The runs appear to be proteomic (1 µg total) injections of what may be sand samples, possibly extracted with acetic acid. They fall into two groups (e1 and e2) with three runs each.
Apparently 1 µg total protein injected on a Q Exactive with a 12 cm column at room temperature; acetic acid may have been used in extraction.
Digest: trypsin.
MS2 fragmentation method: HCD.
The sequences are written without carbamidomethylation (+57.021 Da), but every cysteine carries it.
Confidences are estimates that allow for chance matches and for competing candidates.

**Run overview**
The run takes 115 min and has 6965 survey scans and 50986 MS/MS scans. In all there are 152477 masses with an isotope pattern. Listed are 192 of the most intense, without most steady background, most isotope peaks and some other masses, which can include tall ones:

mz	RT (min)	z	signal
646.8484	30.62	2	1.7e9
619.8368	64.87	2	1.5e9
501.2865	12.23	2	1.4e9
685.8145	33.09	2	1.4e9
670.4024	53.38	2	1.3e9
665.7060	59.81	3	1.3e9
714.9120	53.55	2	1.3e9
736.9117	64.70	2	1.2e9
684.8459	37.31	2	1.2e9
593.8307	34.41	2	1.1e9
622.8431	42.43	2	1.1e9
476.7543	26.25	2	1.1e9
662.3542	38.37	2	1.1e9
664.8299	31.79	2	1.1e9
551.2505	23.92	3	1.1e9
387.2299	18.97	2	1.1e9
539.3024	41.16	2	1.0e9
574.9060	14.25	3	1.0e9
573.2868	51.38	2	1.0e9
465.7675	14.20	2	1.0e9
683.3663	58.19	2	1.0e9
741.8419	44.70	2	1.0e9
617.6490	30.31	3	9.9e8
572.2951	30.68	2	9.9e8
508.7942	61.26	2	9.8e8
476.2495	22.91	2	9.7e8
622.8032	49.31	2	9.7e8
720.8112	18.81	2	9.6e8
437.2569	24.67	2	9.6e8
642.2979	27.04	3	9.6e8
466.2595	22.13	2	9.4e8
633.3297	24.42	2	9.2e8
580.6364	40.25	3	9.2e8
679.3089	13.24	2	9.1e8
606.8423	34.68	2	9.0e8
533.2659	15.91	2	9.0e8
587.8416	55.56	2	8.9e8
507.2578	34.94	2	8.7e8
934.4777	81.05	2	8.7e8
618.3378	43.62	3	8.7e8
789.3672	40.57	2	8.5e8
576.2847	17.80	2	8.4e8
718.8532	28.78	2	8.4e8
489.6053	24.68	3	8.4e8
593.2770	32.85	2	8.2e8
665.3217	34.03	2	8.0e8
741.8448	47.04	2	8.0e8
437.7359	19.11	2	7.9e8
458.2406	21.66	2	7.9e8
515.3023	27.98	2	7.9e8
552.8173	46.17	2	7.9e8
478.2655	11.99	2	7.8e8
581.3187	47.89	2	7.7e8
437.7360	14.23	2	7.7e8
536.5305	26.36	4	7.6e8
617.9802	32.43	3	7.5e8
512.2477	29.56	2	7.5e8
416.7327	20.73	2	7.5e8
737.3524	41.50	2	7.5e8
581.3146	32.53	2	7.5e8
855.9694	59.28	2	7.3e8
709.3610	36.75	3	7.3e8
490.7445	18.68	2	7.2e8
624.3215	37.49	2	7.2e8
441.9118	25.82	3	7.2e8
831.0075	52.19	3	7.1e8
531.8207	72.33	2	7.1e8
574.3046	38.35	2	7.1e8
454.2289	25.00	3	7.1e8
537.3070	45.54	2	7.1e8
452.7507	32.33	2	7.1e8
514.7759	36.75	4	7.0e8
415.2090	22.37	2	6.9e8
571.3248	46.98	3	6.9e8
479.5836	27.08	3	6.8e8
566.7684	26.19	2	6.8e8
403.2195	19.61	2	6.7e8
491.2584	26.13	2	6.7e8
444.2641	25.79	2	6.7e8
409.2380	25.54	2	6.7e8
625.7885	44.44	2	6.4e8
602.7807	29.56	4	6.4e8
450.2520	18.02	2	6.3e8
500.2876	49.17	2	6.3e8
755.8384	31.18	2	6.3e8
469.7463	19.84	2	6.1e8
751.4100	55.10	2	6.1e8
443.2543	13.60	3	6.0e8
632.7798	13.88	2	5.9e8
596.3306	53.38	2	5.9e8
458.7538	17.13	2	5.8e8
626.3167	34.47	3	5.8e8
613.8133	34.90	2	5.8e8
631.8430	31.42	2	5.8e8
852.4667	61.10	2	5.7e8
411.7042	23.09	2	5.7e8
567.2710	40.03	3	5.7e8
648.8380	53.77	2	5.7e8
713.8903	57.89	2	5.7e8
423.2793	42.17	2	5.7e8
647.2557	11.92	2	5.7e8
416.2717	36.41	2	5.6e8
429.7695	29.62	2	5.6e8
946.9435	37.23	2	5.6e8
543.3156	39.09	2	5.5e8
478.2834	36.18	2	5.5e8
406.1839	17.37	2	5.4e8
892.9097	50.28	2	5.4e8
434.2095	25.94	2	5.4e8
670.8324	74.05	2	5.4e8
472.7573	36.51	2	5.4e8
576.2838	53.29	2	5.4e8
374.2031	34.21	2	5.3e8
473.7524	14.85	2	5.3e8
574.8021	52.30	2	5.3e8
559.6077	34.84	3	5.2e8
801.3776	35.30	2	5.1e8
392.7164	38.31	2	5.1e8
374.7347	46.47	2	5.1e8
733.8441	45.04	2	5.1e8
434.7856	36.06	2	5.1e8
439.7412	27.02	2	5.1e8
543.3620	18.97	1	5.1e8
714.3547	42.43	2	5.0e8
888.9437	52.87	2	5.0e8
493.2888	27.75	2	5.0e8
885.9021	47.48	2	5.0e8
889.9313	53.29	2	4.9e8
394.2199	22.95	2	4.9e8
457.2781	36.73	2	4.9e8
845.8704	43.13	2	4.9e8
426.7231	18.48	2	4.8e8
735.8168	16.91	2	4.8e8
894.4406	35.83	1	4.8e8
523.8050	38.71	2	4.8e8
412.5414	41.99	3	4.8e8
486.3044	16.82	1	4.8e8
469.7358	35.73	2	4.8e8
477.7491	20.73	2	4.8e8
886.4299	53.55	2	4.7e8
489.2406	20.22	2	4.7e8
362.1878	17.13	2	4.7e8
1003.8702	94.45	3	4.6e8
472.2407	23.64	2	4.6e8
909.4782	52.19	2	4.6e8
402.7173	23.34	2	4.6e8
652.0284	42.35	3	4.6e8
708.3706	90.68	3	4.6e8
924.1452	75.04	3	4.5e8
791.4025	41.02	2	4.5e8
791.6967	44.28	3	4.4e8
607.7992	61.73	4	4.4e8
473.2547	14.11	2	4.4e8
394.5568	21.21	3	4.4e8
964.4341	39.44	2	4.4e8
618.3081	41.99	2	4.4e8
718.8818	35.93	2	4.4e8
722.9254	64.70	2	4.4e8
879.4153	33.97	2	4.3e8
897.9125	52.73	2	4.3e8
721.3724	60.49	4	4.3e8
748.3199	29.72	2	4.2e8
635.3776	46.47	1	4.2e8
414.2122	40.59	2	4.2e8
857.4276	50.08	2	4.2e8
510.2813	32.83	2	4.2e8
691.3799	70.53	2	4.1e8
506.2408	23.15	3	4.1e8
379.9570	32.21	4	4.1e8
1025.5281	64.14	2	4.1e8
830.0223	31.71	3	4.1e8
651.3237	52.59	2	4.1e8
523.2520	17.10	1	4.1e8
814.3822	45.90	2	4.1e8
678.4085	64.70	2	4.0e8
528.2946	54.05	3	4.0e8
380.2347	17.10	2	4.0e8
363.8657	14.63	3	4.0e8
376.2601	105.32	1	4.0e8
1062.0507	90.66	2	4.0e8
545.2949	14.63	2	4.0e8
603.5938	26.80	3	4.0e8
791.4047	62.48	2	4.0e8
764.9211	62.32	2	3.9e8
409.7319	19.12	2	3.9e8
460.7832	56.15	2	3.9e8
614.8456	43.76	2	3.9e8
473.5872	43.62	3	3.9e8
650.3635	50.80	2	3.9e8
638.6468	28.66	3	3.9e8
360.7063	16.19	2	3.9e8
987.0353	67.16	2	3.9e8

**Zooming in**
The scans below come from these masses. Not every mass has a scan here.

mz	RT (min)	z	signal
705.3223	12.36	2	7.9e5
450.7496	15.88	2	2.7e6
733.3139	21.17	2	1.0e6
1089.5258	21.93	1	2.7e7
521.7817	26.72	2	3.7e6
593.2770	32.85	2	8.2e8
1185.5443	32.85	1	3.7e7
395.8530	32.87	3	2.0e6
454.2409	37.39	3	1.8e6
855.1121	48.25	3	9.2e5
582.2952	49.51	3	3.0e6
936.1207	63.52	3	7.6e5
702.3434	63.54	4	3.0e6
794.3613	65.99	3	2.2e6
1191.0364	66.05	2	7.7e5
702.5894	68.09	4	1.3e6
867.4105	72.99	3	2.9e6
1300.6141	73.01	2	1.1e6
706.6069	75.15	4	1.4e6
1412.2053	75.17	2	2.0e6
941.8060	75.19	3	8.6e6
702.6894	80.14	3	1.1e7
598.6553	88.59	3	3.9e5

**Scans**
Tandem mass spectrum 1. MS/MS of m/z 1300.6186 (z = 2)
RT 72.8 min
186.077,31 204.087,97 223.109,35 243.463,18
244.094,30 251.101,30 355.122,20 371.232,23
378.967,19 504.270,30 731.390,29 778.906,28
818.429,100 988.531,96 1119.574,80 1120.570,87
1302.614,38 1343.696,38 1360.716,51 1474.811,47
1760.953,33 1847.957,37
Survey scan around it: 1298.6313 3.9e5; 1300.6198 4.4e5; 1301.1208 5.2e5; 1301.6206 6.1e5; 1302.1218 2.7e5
Fragment matches: {"y4": 504.270, "y6 +NL": 731.390, "y7 +S": 818.429, "y9 +GL": 988.531, "y10 +M": 1119.574, "y12 +QI": 1360.716, "b2 +SY": 251.101, "y3-H2O": 371.232, "y12-NH3": 1343.696, "a2": 223.109, "DQ internal": 244.094, "y10+i": 1120.570}
Rank 1: SYEDQMSTGQIQIMGLSNLDELK
Confidence: fairly high, 90%

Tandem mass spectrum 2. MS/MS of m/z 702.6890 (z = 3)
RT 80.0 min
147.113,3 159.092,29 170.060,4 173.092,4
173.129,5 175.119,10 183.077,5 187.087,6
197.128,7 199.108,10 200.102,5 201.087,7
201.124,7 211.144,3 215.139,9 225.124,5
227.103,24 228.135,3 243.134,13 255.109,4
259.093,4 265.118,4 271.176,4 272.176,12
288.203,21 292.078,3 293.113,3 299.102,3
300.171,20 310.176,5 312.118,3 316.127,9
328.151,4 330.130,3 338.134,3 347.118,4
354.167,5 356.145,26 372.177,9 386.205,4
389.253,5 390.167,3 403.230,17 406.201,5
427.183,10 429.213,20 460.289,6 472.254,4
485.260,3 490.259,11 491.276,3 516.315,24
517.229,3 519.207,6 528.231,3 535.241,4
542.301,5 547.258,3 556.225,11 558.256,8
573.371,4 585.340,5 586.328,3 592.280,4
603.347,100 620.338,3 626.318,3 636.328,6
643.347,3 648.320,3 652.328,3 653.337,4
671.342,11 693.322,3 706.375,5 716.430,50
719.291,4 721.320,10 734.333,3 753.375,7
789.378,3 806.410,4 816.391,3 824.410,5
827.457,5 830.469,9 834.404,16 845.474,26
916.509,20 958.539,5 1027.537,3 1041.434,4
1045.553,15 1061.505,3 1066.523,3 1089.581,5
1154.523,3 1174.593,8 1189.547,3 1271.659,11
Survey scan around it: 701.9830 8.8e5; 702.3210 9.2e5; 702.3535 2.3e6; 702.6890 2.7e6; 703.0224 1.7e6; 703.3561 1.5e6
Fragment matches: {"y2 +RL": 288.203, "y3 +D": 403.230, "y4 +L": 516.315, "y5 +S": 603.347, "y6 +I": 716.430, "y7 +E": 845.474, "y8 +A": 916.509, "y9 +E": 1045.553, "y10 +E": 1174.593, "y11 +P": 1271.659, "y11^2": 636.328, "b2 +IW": 300.171, "b3 +E": 429.213, "b4 +L": 542.301, "b5 +E": 671.342, "b6 +Y": 834.404, "b9 +PEE": 1189.547, "y2-NH3": 271.176, "y3-NH3": 386.205, "y5-H2O": 585.340, "y7-H2O": 827.457, "y9-H2O": 1027.537, "b6-H2O": 816.391, "a2": 272.176, "a5": 643.347, "a6": 806.410, "EA-CO internal": 173.092, "IS-CO internal": 173.129, "EA-H2O internal": 183.077, "PE-CO internal": 199.108, "EA internal": 201.087, "IS internal": 201.124, "EL-CO internal": 215.139, "EL-H2O internal": 225.124, "PE internal": 227.103, "EL internal": 243.134, "EE internal": 259.093, "EY-CO internal": 265.118, "EY internal": 293.113, "EEA-H2O internal": 312.118, "WE internal": 316.127, "EEA internal": 330.130, "PEE-H2O internal": 338.134, "ELE-H2O internal": 354.167, "PEE internal": 356.145, "ELE internal": 372.177, "EYP internal": 390.167, "LEY internal": 406.201, "PEEA internal": 427.183, "SLDR internal": 472.254, "EYPE internal": 519.207, "ELEY internal": 535.241, "PEEAE internal": 556.225, "WELE internal": 558.256, "W immonium": 159.092}
Rank 1: IWELEYPEEAEISLDRL as its M+1 isotope
Confidence: fairly high, 90%

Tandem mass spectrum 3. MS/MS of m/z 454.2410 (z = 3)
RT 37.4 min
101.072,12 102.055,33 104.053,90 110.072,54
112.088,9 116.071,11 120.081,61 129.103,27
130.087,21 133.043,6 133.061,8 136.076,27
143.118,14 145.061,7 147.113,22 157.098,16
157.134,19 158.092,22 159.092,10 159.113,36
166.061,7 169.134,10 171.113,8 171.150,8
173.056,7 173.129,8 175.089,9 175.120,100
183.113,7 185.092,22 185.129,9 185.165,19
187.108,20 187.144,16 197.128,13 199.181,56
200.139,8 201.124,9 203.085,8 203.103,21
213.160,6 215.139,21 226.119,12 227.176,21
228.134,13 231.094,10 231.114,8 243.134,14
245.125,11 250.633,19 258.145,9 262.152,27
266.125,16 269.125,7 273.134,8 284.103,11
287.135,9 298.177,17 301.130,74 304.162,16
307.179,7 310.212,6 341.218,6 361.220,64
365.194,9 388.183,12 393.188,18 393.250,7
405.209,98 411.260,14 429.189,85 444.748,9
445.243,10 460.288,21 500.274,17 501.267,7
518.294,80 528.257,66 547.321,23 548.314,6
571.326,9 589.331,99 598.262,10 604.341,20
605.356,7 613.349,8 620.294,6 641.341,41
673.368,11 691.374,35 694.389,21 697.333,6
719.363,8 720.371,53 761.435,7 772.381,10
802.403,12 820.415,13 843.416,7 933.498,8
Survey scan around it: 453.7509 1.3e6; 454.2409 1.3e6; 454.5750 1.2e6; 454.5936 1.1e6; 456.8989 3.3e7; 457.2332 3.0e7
Fragment matches: {"y1 +R": 175.120, "y2 +E": 304.162, "y3 +T": 405.209, "y4 +L": 518.294, "y5 +A": 589.331, "y6 +M": 720.371, "b2 +YH": 301.130, "b3 +Q": 429.189, "b4 +V": 528.257, "b5 +L": 641.341, "b6 +M": 772.381, "b7 +A": 843.416, "y1-NH3": 158.092, "y2-NH3": 287.135, "y3-NH3": 388.183, "y4-NH3": 501.267, "y5-H2O": 571.326, "a2": 273.134, "a5": 613.349, "AL-CO internal": 157.134, "MA-CO internal": 175.089, "AL internal": 185.129, "VL-CO internal": 185.165, "LT-CO internal": 187.144, "LT-H2O internal": 197.128, "QV-CO internal": 200.139, "MA internal": 203.085, "VL internal": 213.160, "LT internal": 215.139, "QV internal": 228.134, "HQ internal": 266.125, "QVL internal": 341.218, "HQV internal": 365.194, "Q immonium": 101.072, "E immonium": 102.055, "M immonium": 104.053, "H immonium": 110.072, "R-NH3 immonium": 112.088, "Y immonium": 136.076}
Rank 1: YHQVLMALTER
Confidence: high, 99%
Likely co-fragmented peptide: LITTLESGSVVSR, charge 3, m/z 454.59; its peaks: b2 227.176, y2 262.152, y3 361.220, y4 460.288, y5 547.321, y6 604.341, y7 691.374, y8 820.415, y9 933.498

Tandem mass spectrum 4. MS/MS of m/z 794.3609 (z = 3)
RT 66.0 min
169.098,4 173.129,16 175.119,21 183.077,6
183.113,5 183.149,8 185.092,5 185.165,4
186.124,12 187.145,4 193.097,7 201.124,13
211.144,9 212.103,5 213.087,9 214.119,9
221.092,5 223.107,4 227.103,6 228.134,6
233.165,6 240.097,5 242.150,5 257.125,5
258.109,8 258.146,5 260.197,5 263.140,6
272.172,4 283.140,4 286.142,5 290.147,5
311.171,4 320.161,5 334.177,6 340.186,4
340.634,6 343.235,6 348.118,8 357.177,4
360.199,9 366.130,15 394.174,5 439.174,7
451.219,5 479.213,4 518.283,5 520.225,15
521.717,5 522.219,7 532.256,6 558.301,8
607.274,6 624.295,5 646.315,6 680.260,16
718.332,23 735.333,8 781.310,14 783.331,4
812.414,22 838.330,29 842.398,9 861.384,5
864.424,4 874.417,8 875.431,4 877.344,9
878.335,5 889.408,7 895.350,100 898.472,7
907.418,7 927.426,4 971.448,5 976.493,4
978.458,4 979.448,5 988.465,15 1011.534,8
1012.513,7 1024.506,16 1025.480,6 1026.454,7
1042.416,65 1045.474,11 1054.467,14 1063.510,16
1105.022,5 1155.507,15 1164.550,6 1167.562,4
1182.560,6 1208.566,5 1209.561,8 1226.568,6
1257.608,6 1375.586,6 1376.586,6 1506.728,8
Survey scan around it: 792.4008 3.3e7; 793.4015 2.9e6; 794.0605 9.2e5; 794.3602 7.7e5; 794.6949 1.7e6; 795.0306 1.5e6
Fragment matches: {"y1 +R": 175.119, "y3 +GQ": 360.199, "y4 +C": 520.225, "y5 +C": 680.260, "y5^2": 340.634, "y6 +T": 781.310, "y7 +G": 838.330, "y8 +G": 895.350, "y9 +F": 1042.416, "y9^2": 521.717, "y10 +L": 1155.507, "y12 +GY": 1375.586, "b3 +YSD": 366.130, "b4 +I": 479.213, "b5 +Q": 607.274, "b6 +Q": 735.333, "b8 +AT": 907.418, "b10 +VG": 1063.510, "b11 +Y": 1226.568, "y8-H2O": 877.344, "y8-NH3": 878.335, "y8-H2O^2": 439.174, "b3-H2O": 348.118, "b8-H2O": 889.408, "b9-H2O": 988.465, "b11-H2O": 1208.566, "a2": 223.107, "a4": 451.219, "TV-CO internal": 173.129, "TV-H2O internal": 183.113, "GY-CO internal": 193.097, "TV internal": 201.124, "GY internal": 221.092, "IQ internal": 242.150, "QQ internal": 257.125, "TVG internal": 258.146, "VGY internal": 320.161, "GYL internal": 334.177, "DIQ internal": 357.177, "y9^2+i": 522.219, "y12+i": 1376.586}
Rank 1: YSDIQQATVGYLFGGTCCGQR
Confidence: high, 99%

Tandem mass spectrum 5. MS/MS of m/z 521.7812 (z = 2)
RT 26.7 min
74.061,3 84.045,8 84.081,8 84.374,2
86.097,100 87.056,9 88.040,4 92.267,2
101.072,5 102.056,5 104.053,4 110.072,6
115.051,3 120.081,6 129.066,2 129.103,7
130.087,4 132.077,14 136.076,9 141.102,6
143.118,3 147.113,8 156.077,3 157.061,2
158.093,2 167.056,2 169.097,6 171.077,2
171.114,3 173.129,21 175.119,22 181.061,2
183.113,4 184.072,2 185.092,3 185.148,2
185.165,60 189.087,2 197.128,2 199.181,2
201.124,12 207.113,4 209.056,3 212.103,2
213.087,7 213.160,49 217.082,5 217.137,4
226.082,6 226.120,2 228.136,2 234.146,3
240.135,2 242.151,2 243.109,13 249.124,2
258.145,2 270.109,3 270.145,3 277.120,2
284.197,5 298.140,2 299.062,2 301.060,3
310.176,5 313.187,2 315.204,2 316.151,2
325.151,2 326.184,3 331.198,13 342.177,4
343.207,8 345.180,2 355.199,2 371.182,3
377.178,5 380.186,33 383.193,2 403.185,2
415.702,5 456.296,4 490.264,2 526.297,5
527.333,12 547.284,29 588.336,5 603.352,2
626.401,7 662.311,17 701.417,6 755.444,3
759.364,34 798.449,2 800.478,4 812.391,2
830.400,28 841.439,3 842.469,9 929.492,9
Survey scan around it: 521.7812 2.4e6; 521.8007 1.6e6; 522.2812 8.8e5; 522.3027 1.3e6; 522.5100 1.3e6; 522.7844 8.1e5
Fragment matches: {"y1 +R": 175.119, "y3 +SD": 377.178, "y4 +L": 490.264, "y5 +G": 547.284, "y6 +D": 662.311, "y7 +P": 759.364, "y7^2": 380.186, "y8 +A": 830.400, "y8^2": 415.702, "b2 +IV": 213.160, "b3 +A": 284.197, "y1-NH3": 158.093, "y7-H2O^2": 371.182, "y8-H2O": 812.391, "a2": 185.165, "AP-CO internal": 141.102, "VA-CO internal": 143.118, "AP internal": 169.097, "VA internal": 171.114, "PD-CO internal": 185.092, "PD internal": 213.087, "GLS-H2O internal": 240.135, "GLS internal": 258.145, "PDG internal": 270.109, "LSD-H2O internal": 298.140, "LSD internal": 316.151, "VAPD internal": 383.193, "L/I immonium": 86.097, "D immonium": 88.040}
Rank 1: IVAPDGLSDR
Confidence: high, 99%
Likely co-fragmented peptide: ISSEVAIPAR, charge 2, m/z 521.80; its peaks: b2 201.124, y3 343.207, y4 456.296, y5 527.333, y6 626.401, y7 755.444, y8 842.469

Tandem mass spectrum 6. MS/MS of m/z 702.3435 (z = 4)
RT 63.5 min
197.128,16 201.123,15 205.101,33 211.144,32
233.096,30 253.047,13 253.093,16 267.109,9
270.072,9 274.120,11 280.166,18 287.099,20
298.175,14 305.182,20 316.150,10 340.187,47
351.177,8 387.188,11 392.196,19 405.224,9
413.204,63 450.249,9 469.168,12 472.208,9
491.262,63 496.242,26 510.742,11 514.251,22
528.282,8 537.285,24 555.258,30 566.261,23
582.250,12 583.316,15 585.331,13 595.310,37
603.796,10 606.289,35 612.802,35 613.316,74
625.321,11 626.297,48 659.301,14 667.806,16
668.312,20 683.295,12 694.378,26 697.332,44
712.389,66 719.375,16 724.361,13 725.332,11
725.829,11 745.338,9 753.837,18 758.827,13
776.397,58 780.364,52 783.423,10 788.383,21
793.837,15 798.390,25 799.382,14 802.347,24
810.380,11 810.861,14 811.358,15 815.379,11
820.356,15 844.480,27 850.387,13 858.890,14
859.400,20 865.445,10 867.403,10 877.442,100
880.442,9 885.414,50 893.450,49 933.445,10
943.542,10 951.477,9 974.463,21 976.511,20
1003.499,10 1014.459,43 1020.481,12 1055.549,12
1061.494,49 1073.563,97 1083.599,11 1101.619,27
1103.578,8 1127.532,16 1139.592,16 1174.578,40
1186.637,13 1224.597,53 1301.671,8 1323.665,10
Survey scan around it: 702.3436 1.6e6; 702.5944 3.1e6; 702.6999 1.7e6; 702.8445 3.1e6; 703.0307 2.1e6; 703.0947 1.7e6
Fragment matches: {"y3 +GTK": 305.182, "y4 +W": 491.262, "y5 +D": 606.289, "y6 +L": 719.375, "y7 +G": 776.397, "y8 +T": 877.442, "y9 +V": 976.511, "y10 +P": 1073.563, "y10^2": 537.285, "y11 +L": 1186.637, "y12 +D": 1301.671, "y18^2": 1003.499, "b3 +NGD": 287.099, "b14^2": 810.861, "b15^2 +L": 867.403, "y10-H2O": 1055.549, "y10-H2O^2": 528.282, "b3-NH3": 270.072, "b14-NH3^2": 802.347, "b15-NH3^2": 858.890, "PVT-H2O internal": 280.166, "PVT internal": 298.175, "TGLD internal": 387.188, "SEHD internal": 469.168, "b14^2+i": 811.358}
Rank 1: NGDWQSIHTLSEHDLPVTGLDWGTK
Confidence: high, 99%
Likely co-fragmented peptide: AVPSLDTVVPLESTAAYNMK, charge 3, m/z 702.70; its peaks: y3 392.196, y4 555.258, y5 626.297, y6 697.332, b8 783.423, y8 885.414, y9 1014.459, y11 1224.597, y12 1323.665

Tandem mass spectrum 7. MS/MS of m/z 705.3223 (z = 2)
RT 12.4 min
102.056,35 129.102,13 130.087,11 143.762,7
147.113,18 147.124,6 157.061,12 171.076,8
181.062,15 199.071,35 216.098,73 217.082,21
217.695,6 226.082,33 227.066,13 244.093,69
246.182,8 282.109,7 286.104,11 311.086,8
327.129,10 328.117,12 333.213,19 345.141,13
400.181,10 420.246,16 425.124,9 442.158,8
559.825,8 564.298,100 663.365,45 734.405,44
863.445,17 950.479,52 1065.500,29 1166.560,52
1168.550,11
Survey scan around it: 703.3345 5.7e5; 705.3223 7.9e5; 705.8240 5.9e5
Fragment matches: {"y1 +K": 147.113, "y2 +V": 246.182, "y3 +S": 333.213, "y4 +S": 420.246, "y6 +GS": 564.298, "y7 +V": 663.365, "y8 +A": 734.405, "y9 +E": 863.445, "y10 +S": 950.479, "y11 +D": 1065.500, "y12 +T": 1166.560, "b2 +NE": 244.093, "b3 +T": 345.141, "y1-H2O": 129.102, "y1-NH3": 130.087, "b2-H2O": 226.082, "b2-NH3": 227.066, "b3-H2O": 327.129, "b3-NH3": 328.117, "b4-H2O": 442.158, "a2": 216.098, "TD-H2O internal": 199.071, "TD internal": 217.082, "E immonium": 102.056}
Rank 1: NETDSEAVGSSSVK
Confidence: high, 99%

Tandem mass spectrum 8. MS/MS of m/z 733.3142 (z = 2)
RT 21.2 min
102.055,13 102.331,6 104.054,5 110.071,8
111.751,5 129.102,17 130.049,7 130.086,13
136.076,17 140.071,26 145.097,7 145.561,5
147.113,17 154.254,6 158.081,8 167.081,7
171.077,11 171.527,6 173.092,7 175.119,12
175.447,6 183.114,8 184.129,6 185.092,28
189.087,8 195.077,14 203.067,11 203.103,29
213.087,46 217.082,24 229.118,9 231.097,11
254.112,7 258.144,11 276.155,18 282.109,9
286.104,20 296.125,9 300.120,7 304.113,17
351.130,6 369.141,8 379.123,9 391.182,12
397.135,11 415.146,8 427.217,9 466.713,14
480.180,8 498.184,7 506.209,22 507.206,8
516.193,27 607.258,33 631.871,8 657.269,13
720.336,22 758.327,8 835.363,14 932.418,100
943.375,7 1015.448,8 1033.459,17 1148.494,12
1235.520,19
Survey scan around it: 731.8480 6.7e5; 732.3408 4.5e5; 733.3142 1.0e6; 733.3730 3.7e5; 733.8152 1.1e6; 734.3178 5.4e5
Fragment matches: {"y1 +K": 147.113, "y2 +E": 276.155, "y3 +D": 391.182, "y4 +D": 506.209, "y5 +T": 607.258, "y6 +L": 720.336, "y7 +D": 835.363, "y8 +P": 932.418, "y8^2": 466.713, "y9 +T": 1033.459, "y10 +D": 1148.494, "y11 +S": 1235.520, "b2 +ET": 231.097, "y1-H2O": 129.102, "y1-NH3": 130.086, "y2-H2O": 258.144, "y9-H2O": 1015.448, "b2-H2O": 213.087, "b3-H2O": 300.120, "b4-H2O": 415.146, "b5-H2O": 516.193, "a1": 102.055, "a2": 203.103, "TS-H2O internal": 171.077, "TS internal": 189.087, "SD internal": 203.067, "DT internal": 217.082, "DL internal": 229.118, "TSD-H2O internal": 286.104, "TSD internal": 304.113, "TPDL internal": 427.217, "PDLTDD internal": 657.269}
Rank 1: ETSDTPDLTDDEK
Confidence: high, 99%

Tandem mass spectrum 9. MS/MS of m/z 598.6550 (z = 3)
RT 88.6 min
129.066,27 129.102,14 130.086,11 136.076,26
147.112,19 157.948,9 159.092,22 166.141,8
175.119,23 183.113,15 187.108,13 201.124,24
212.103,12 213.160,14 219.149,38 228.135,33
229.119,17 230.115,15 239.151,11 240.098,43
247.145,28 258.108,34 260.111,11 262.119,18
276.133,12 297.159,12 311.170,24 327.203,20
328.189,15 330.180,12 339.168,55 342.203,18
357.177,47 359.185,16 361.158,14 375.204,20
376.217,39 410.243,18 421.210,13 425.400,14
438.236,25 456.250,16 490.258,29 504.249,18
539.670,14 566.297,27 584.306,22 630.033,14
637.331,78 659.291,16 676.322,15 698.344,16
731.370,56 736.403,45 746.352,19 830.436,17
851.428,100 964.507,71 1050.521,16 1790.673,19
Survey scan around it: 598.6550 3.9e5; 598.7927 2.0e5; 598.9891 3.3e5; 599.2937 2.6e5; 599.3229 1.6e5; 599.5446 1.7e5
Fragment matches: {"y1 +K": 147.112, "y3 +TQ": 376.217, "y4 +N": 490.258, "y5 +F": 637.331, "y6 +V": 736.403, "y7 +D": 851.428, "y8 +L": 964.507, "b2 +EQ": 258.108, "b3 +V": 357.177, "b4 +V": 456.250, "b5 +Q": 584.306, "b6 +F": 731.370, "b7 +V": 830.436, "y1-H2O": 129.102, "y1-NH3": 130.086, "b2-H2O": 240.098, "b3-H2O": 339.168, "b4-H2O": 438.236, "b5-H2O": 566.297, "a2": 230.115, "LD-CO internal": 201.124, "VL internal": 213.160, "FV-CO internal": 219.149, "QV internal": 228.135, "LD internal": 229.119, "FV internal": 247.145, "FN internal": 262.119, "QF internal": 276.133, "QVV internal": 327.203, "VLD internal": 328.189, "VQF internal": 375.204}
Rank 1: EQVVQFVLDVFNTQK
Confidence: high, 99%

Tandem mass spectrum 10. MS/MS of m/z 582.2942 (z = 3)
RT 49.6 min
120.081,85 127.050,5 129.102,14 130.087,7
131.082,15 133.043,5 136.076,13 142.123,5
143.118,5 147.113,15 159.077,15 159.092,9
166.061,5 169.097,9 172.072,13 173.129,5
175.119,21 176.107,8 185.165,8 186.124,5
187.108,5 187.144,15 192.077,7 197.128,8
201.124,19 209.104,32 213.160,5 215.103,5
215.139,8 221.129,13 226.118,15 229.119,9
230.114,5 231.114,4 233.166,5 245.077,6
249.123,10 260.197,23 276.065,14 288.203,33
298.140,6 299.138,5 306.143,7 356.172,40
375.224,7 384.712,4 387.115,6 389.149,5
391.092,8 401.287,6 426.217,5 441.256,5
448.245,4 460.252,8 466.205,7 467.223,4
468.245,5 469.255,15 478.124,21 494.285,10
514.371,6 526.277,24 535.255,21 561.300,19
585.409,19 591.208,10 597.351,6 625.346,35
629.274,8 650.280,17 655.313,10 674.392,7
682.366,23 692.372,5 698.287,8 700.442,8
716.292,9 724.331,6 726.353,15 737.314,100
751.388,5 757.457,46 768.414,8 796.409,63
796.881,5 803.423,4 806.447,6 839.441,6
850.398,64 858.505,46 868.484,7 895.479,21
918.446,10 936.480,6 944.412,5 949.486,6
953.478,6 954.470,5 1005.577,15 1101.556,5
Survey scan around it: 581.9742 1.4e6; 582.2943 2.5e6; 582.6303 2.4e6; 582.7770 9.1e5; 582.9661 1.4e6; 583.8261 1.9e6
Fragment matches: {"y1 +K": 147.113, "y2 +L": 260.197, "y3 +D": 375.224, "y4 +C": 535.255, "y5 +D": 650.280, "y6 +S": 737.314, "y7 +L": 850.398, "b2 +AH": 209.104, "b3 +F": 356.172, "b4 +I": 469.255, "b5 +G": 526.277, "b6 +V": 625.346, "b7 +G": 682.366, "b8 +N": 796.409, "b9 +V": 895.479, "b9^2": 448.245, "y1-H2O": 129.102, "y1-NH3": 130.087, "a6": 597.351, "a8": 768.414, "GN internal": 172.072, "LS-CO internal": 173.129, "VL-CO internal": 185.165, "LS internal": 201.124, "VL internal": 213.160, "DL internal": 229.119, "DC internal": 276.065, "CDL internal": 389.149, "DCD internal": 391.092, "SDCD internal": 478.124, "F immonium": 120.081, "C(cam) immonium": 133.043}
Rank 1: AHFIGVGNVLSDCDLK
Confidence: high, 98%

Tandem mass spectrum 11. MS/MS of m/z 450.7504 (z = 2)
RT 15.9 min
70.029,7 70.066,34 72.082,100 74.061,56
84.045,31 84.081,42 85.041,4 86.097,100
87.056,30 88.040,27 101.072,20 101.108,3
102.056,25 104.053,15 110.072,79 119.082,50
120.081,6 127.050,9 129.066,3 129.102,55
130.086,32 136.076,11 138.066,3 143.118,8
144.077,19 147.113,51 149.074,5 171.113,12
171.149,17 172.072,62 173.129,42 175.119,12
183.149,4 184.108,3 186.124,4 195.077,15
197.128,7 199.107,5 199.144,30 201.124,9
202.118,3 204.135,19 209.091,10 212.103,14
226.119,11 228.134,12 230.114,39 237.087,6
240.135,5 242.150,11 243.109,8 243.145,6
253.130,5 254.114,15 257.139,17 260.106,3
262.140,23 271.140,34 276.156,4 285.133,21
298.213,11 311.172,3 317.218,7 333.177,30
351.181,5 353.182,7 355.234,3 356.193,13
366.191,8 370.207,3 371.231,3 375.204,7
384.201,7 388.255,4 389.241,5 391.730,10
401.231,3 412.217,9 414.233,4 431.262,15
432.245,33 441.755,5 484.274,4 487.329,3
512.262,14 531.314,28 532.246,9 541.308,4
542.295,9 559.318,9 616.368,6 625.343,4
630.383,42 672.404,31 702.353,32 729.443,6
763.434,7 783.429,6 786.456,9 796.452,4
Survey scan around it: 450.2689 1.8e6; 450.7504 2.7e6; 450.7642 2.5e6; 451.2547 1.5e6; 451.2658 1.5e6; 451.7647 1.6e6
Fragment matches: {"y1 +K": 147.113, "y2 +E": 276.156, "y3 +L": 389.241, "y5 +VQ": 616.368, "y6 +F": 763.434, "b2 +HF": 285.133, "b3 +V": 384.201, "b4 +Q": 512.262, "b5 +L": 625.343, "y1-H2O": 129.102, "y1-NH3": 130.086, "y3-H2O": 371.231, "b3-H2O": 366.191, "a2": 257.139, "FVQ internal": 375.204, "V immonium": 72.082, "E-H2O immonium": 84.045, "K-NH3 immonium": 84.081, "L/I immonium": 86.097, "Q immonium": 101.072, "K immonium": 101.108, "E immonium": 102.056, "H immonium": 110.072, "F immonium": 120.081}
Rank 1: HFVQLEK
Confidence: high, 99%
Likely co-fragmented peptide: NGVVVVADK, charge 2, m/z 450.76; its peaks: b2 172.072, y2 262.140, b3 271.140, y3 333.177, b4 370.207, y4 432.245, y5 531.314, y6 630.383

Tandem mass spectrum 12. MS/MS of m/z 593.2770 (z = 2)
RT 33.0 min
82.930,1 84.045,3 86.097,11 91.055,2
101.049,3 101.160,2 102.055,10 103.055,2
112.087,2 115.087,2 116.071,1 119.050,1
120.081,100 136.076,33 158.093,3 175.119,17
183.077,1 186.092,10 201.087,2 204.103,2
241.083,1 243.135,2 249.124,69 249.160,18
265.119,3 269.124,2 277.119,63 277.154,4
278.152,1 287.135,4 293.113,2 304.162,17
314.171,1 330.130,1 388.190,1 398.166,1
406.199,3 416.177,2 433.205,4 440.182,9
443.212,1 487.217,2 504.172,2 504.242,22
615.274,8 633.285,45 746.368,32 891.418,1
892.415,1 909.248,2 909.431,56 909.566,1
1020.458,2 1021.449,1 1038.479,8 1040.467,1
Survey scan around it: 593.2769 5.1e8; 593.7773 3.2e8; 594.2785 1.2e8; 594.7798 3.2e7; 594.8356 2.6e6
Fragment matches: {"y1 +R": 175.119, "y2 +E": 304.162, "y3 +E": 433.205, "y4 +A": 504.242, "y5 +E": 633.285, "y6 +I": 746.368, "y7 +Y": 909.431, "y8 +E": 1038.479, "b2 +FE": 277.119, "b3 +Y": 440.182, "y1-NH3": 158.093, "y2-NH3": 287.135, "y3-NH3": 416.177, "y4-NH3": 487.217, "y5-H2O": 615.274, "y7-H2O": 891.418, "y8-H2O": 1020.458, "y8-NH3": 1021.449, "a2": 249.124, "EA-H2O internal": 183.077, "EA internal": 201.087, "IE internal": 243.135, "YI-CO internal": 249.160, "EY-CO internal": 265.119, "YI internal": 277.154, "EY internal": 293.113, "IEA internal": 314.171, "EAE internal": 330.130, "EYI-H2O internal": 388.190, "EYI internal": 406.199, "IEAE internal": 443.212, "E-H2O immonium": 84.045, "L/I immonium": 86.097, "E immonium": 102.055, "R-NH3 immonium": 112.087, "F immonium": 120.081, "Y immonium": 136.076}
Rank 1: FEYIEAEER
Confidence: high, 99%

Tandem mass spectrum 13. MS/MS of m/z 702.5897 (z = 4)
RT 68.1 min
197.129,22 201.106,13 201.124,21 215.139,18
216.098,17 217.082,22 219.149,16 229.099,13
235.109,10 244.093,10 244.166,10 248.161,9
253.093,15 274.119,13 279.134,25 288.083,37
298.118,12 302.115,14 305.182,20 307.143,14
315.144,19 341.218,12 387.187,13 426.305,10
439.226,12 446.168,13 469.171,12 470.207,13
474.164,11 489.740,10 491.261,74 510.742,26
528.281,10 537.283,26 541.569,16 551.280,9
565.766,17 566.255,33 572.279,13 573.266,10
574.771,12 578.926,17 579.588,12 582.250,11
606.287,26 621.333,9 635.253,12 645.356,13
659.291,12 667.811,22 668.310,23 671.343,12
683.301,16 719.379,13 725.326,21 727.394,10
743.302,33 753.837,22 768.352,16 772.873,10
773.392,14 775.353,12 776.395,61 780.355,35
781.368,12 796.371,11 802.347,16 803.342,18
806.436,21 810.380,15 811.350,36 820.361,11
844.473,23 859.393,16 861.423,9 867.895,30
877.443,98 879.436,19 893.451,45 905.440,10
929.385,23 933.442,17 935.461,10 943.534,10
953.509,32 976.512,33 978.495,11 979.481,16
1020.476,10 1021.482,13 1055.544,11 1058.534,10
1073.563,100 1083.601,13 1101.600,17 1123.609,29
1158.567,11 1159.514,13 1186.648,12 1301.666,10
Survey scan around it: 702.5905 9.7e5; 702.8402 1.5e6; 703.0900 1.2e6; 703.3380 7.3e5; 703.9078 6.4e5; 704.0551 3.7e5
Relative to scan 6, this peptide measures about 0.98 Da heavier. Shared peaks include that scan's y6, y7, y8, y9, y10, y10^2, y11 and y12. Shifted by that mass, divided by the ion's charge: scan 6's b3 to 288.083, b14^2 to 811.350, b15^2 to 867.895.
Fragment matches: {"y2 +TK": 248.161, "y3 +G": 305.182, "y4 +W": 491.261, "y5 +D": 606.287, "y6 +L": 719.379, "y7 +G": 776.395, "y8 +T": 877.443, "y8^2": 439.226, "y9 +V": 976.512, "y10 +P": 1073.563, "y10^2": 537.283, "y11 +L": 1186.648, "y12 +D": 1301.666, "b3 +N(deam)GD": 288.083, "b4 +W": 474.164, "b7 +QSI": 802.347, "b8^2 +H": 470.207, "b13^2": 753.837, "b14^2 +D": 811.350, "b15^2 +L": 867.895, "b15^3": 578.926, "y10-H2O": 1055.544, "y10-H2O^2": 528.281, "a4": 446.168, "TGLD internal": 387.187, "SEHD internal": 469.171}
Rank 1: N(deam)GDWQSIHTLSEHDLPVTGLDWGTK
Confidence: fairly high, 95%

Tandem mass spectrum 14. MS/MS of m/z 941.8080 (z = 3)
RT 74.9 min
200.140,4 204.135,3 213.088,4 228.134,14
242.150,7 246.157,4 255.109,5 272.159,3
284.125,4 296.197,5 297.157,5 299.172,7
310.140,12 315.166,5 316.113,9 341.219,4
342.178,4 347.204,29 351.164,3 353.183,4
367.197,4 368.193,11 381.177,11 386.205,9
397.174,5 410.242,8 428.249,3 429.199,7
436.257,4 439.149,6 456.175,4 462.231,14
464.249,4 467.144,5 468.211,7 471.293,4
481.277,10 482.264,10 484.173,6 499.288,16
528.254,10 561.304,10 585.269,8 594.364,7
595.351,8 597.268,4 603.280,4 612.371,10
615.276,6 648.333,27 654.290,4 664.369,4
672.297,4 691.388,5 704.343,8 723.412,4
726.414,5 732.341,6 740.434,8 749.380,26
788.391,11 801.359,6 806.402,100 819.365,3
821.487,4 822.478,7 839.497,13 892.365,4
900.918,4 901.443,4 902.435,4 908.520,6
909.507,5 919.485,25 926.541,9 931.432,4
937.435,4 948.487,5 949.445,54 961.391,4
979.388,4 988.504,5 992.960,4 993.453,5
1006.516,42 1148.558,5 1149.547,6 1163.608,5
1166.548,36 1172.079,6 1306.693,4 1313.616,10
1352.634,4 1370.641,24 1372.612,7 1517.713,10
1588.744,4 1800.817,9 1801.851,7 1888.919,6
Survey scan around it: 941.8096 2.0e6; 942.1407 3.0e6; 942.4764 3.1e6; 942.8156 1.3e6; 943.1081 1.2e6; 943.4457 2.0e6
Fragment matches: {"y2 +AR": 246.157, "y3 +T": 347.204, "y4 +D": 462.231, "y5 +V": 561.304, "y6 +S": 648.333, "y7 +T": 749.380, "y8 +G": 806.402, "y9 +L": 919.485, "y10 +S": 1006.516, "y11 +C": 1166.548, "y12 +F": 1313.616, "y13 +G": 1370.641, "y14 +F": 1517.713, "y15 +A": 1588.744, "y17 +PD": 1800.817, "y17^2": 900.918, "y18^2 +P": 949.445, "y19^2 +S": 992.960, "b2 +LN": 228.134, "b3 +A": 299.172, "b4 +S": 386.205, "b5 +L": 499.288, "b6 +I": 612.371, "b7 +Q": 740.434, "b8 +V": 839.497, "b9 +S": 926.541, "b13": 1306.693, "y8-H2O": 788.391, "y10-H2O": 988.504, "y13-H2O": 1352.634, "b4-H2O": 368.193, "b5-H2O": 481.277, "b5-NH3": 482.264, "b6-H2O": 594.364, "b6-NH3": 595.351, "b7-NH3": 723.412, "b8-H2O": 821.487, "b8-NH3": 822.478, "b9-H2O": 908.520, "b9-NH3": 909.507, "a2": 200.140, "a5": 471.293, "PD internal": 213.088, "IQ internal": 242.150, "ASL internal": 272.159, "PDA internal": 284.125, "QVS-H2O internal": 297.157, "PPD internal": 310.140, "QVS internal": 315.166, "IQV internal": 341.219, "PPDA internal": 381.177, "SPPD internal": 397.174, "IQVS internal": 428.249, "PPDAFG internal": 585.269, "y19^2+i": 993.453}
Rank 1: LNASLIQVSPPDAFGFCSLGTSVDTAR
Confidence: high, 99%

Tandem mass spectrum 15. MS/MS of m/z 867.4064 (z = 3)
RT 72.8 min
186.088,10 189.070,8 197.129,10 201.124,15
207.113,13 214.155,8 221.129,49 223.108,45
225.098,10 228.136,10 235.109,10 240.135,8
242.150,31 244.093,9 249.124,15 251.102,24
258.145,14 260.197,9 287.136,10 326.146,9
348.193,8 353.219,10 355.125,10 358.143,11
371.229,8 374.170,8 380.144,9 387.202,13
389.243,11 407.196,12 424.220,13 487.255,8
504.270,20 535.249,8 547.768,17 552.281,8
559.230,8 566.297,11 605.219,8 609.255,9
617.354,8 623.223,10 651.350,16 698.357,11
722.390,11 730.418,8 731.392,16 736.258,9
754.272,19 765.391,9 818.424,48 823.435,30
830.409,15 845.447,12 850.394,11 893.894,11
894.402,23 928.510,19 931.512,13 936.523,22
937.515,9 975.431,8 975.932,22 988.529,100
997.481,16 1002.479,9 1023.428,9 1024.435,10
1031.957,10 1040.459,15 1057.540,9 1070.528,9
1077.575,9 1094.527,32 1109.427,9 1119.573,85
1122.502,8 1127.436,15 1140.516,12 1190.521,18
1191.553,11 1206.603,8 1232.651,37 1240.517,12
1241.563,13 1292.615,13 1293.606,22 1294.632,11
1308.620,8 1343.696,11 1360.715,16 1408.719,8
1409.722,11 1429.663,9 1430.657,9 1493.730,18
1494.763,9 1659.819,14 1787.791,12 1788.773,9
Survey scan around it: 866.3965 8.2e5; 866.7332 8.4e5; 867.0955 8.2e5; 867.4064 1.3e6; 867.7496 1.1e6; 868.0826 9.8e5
The same neutral mass as scan 1, at another charge and at about the same time. The peaks in common include that scan's b2, y4, y6, y7, y9, y10 and y12.
Fragment matches: {"y2 +LK": 260.197, "y3 +E": 389.243, "y4 +D": 504.270, "y5 +L": 617.354, "y6 +N": 731.392, "y7 +S": 818.424, "y8 +L": 931.512, "y9 +G": 988.529, "y10 +M": 1119.573, "y11 +I": 1232.651, "y12 +Q": 1360.715, "b2 +SY": 251.102, "b3 +E": 380.144, "b5 +DQ": 623.223, "b6 +M": 754.272, "b10": 1127.436, "b11 +I": 1240.517, "y3-H2O": 371.229, "y12-NH3": 1343.696, "b5-H2O": 605.219, "b6-H2O": 736.258, "b10-H2O": 1109.427, "a2": 223.108, "GLS-H2O internal": 240.135, "GLS internal": 258.145, "TGQ internal": 287.136, "STGQ internal": 374.170}
Rank 1: SYEDQMSTGQIQIMGLSNLDELK
Confidence: fairly high, 90%

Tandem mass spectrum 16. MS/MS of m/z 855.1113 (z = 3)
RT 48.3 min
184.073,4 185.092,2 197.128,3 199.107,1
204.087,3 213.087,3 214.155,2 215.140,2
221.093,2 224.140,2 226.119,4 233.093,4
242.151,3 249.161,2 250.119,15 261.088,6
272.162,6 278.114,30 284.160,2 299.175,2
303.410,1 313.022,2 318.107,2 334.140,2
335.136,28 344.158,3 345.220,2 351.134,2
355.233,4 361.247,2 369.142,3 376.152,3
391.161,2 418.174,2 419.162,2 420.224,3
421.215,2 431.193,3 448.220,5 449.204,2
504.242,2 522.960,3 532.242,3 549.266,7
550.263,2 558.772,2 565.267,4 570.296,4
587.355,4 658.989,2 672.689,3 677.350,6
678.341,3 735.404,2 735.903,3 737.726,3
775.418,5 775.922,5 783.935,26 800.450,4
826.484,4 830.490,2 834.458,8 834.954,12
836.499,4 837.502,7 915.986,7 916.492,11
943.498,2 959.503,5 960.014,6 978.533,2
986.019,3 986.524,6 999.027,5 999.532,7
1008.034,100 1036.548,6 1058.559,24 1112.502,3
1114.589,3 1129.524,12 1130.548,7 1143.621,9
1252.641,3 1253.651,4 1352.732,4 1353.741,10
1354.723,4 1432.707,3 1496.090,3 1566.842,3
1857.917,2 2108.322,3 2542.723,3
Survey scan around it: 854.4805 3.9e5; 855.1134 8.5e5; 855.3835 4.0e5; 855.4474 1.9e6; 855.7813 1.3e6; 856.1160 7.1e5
Fragment matches: {"y5": 587.355, "y7 +SR": 830.490, "y13^2": 735.404, "y14 +P": 1566.842, "y14^2": 783.935, "y15^2 +T": 834.458, "y16^2 +Y": 915.986, "y17^2 +S": 959.503, "y18^2 +P": 1008.034, "y19^2 +T": 1058.559, "y21^2 +GL": 1143.621, "b2 +NY": 278.114, "b3 +G": 335.136, "b4 +L": 448.220, "b5 +T": 549.266, "b13": 1432.707, "y10-NH3": 1114.589, "y12-H2O": 1354.723, "y14-NH3^2": 775.418, "y18-H2O^2": 999.027, "y18-NH3^2": 999.532, "b2-NH3": 261.088, "b3-NH3": 318.107, "b4-NH3": 431.193, "b5-NH3": 532.242, "a2": 250.119, "a4": 420.224, "PS internal": 185.092, "LT-H2O internal": 197.128, "TP internal": 199.107, "QL-CO internal": 214.155, "LT internal": 215.140, "YG internal": 221.093, "PQ internal": 226.119, "QL internal": 242.151, "GLT internal": 272.162, "TPSY internal": 449.204, "y13^2+i": 735.903, "y14-NH3^2+i": 775.922, "y15^2+i": 834.954, "y16^2+i": 916.492}
Rank 1: NYGLTPSYTPPQLTAESRPITTR
Confidence: high, 99%

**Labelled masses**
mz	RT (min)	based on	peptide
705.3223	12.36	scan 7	NETDSEAVGSSSVK
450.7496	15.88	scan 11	HFVQLEK
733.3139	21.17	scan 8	ETSDTPDLTDDEK
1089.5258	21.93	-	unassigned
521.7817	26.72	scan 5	IVAPDGLSDR
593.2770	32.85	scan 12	FEYIEAEER
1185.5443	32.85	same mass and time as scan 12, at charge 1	FEYIEAEER
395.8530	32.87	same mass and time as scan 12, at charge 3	FEYIEAEER
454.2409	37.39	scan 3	YHQVLMALTER
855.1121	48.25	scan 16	NYGLTPSYTPPQLTAESRPITTR
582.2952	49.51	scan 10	AHFIGVGNVLSDCDLK
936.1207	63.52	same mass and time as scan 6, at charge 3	NGDWQSIHTLSEHDLPVTGLDWGTK
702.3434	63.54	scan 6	NGDWQSIHTLSEHDLPVTGLDWGTK
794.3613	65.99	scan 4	YSDIQQATVGYLFGGTCCGQR
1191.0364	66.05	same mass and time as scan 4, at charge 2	YSDIQQATVGYLFGGTCCGQR
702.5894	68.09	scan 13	N(deam)GDWQSIHTLSEHDLPVTGLDWGTK
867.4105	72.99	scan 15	SYEDQMSTGQIQIMGLSNLDELK
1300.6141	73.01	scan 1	SYEDQMSTGQIQIMGLSNLDELK
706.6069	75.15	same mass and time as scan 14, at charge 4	LNASLIQVSPPDAFGFCSLGTSVDTAR
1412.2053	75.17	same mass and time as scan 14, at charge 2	LNASLIQVSPPDAFGFCSLGTSVDTAR
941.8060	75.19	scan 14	LNASLIQVSPPDAFGFCSLGTSVDTAR
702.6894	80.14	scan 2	IWELEYPEEAEISLDRL as its M+1 isotope
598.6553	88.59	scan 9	EQVVQFVLDVFNTQK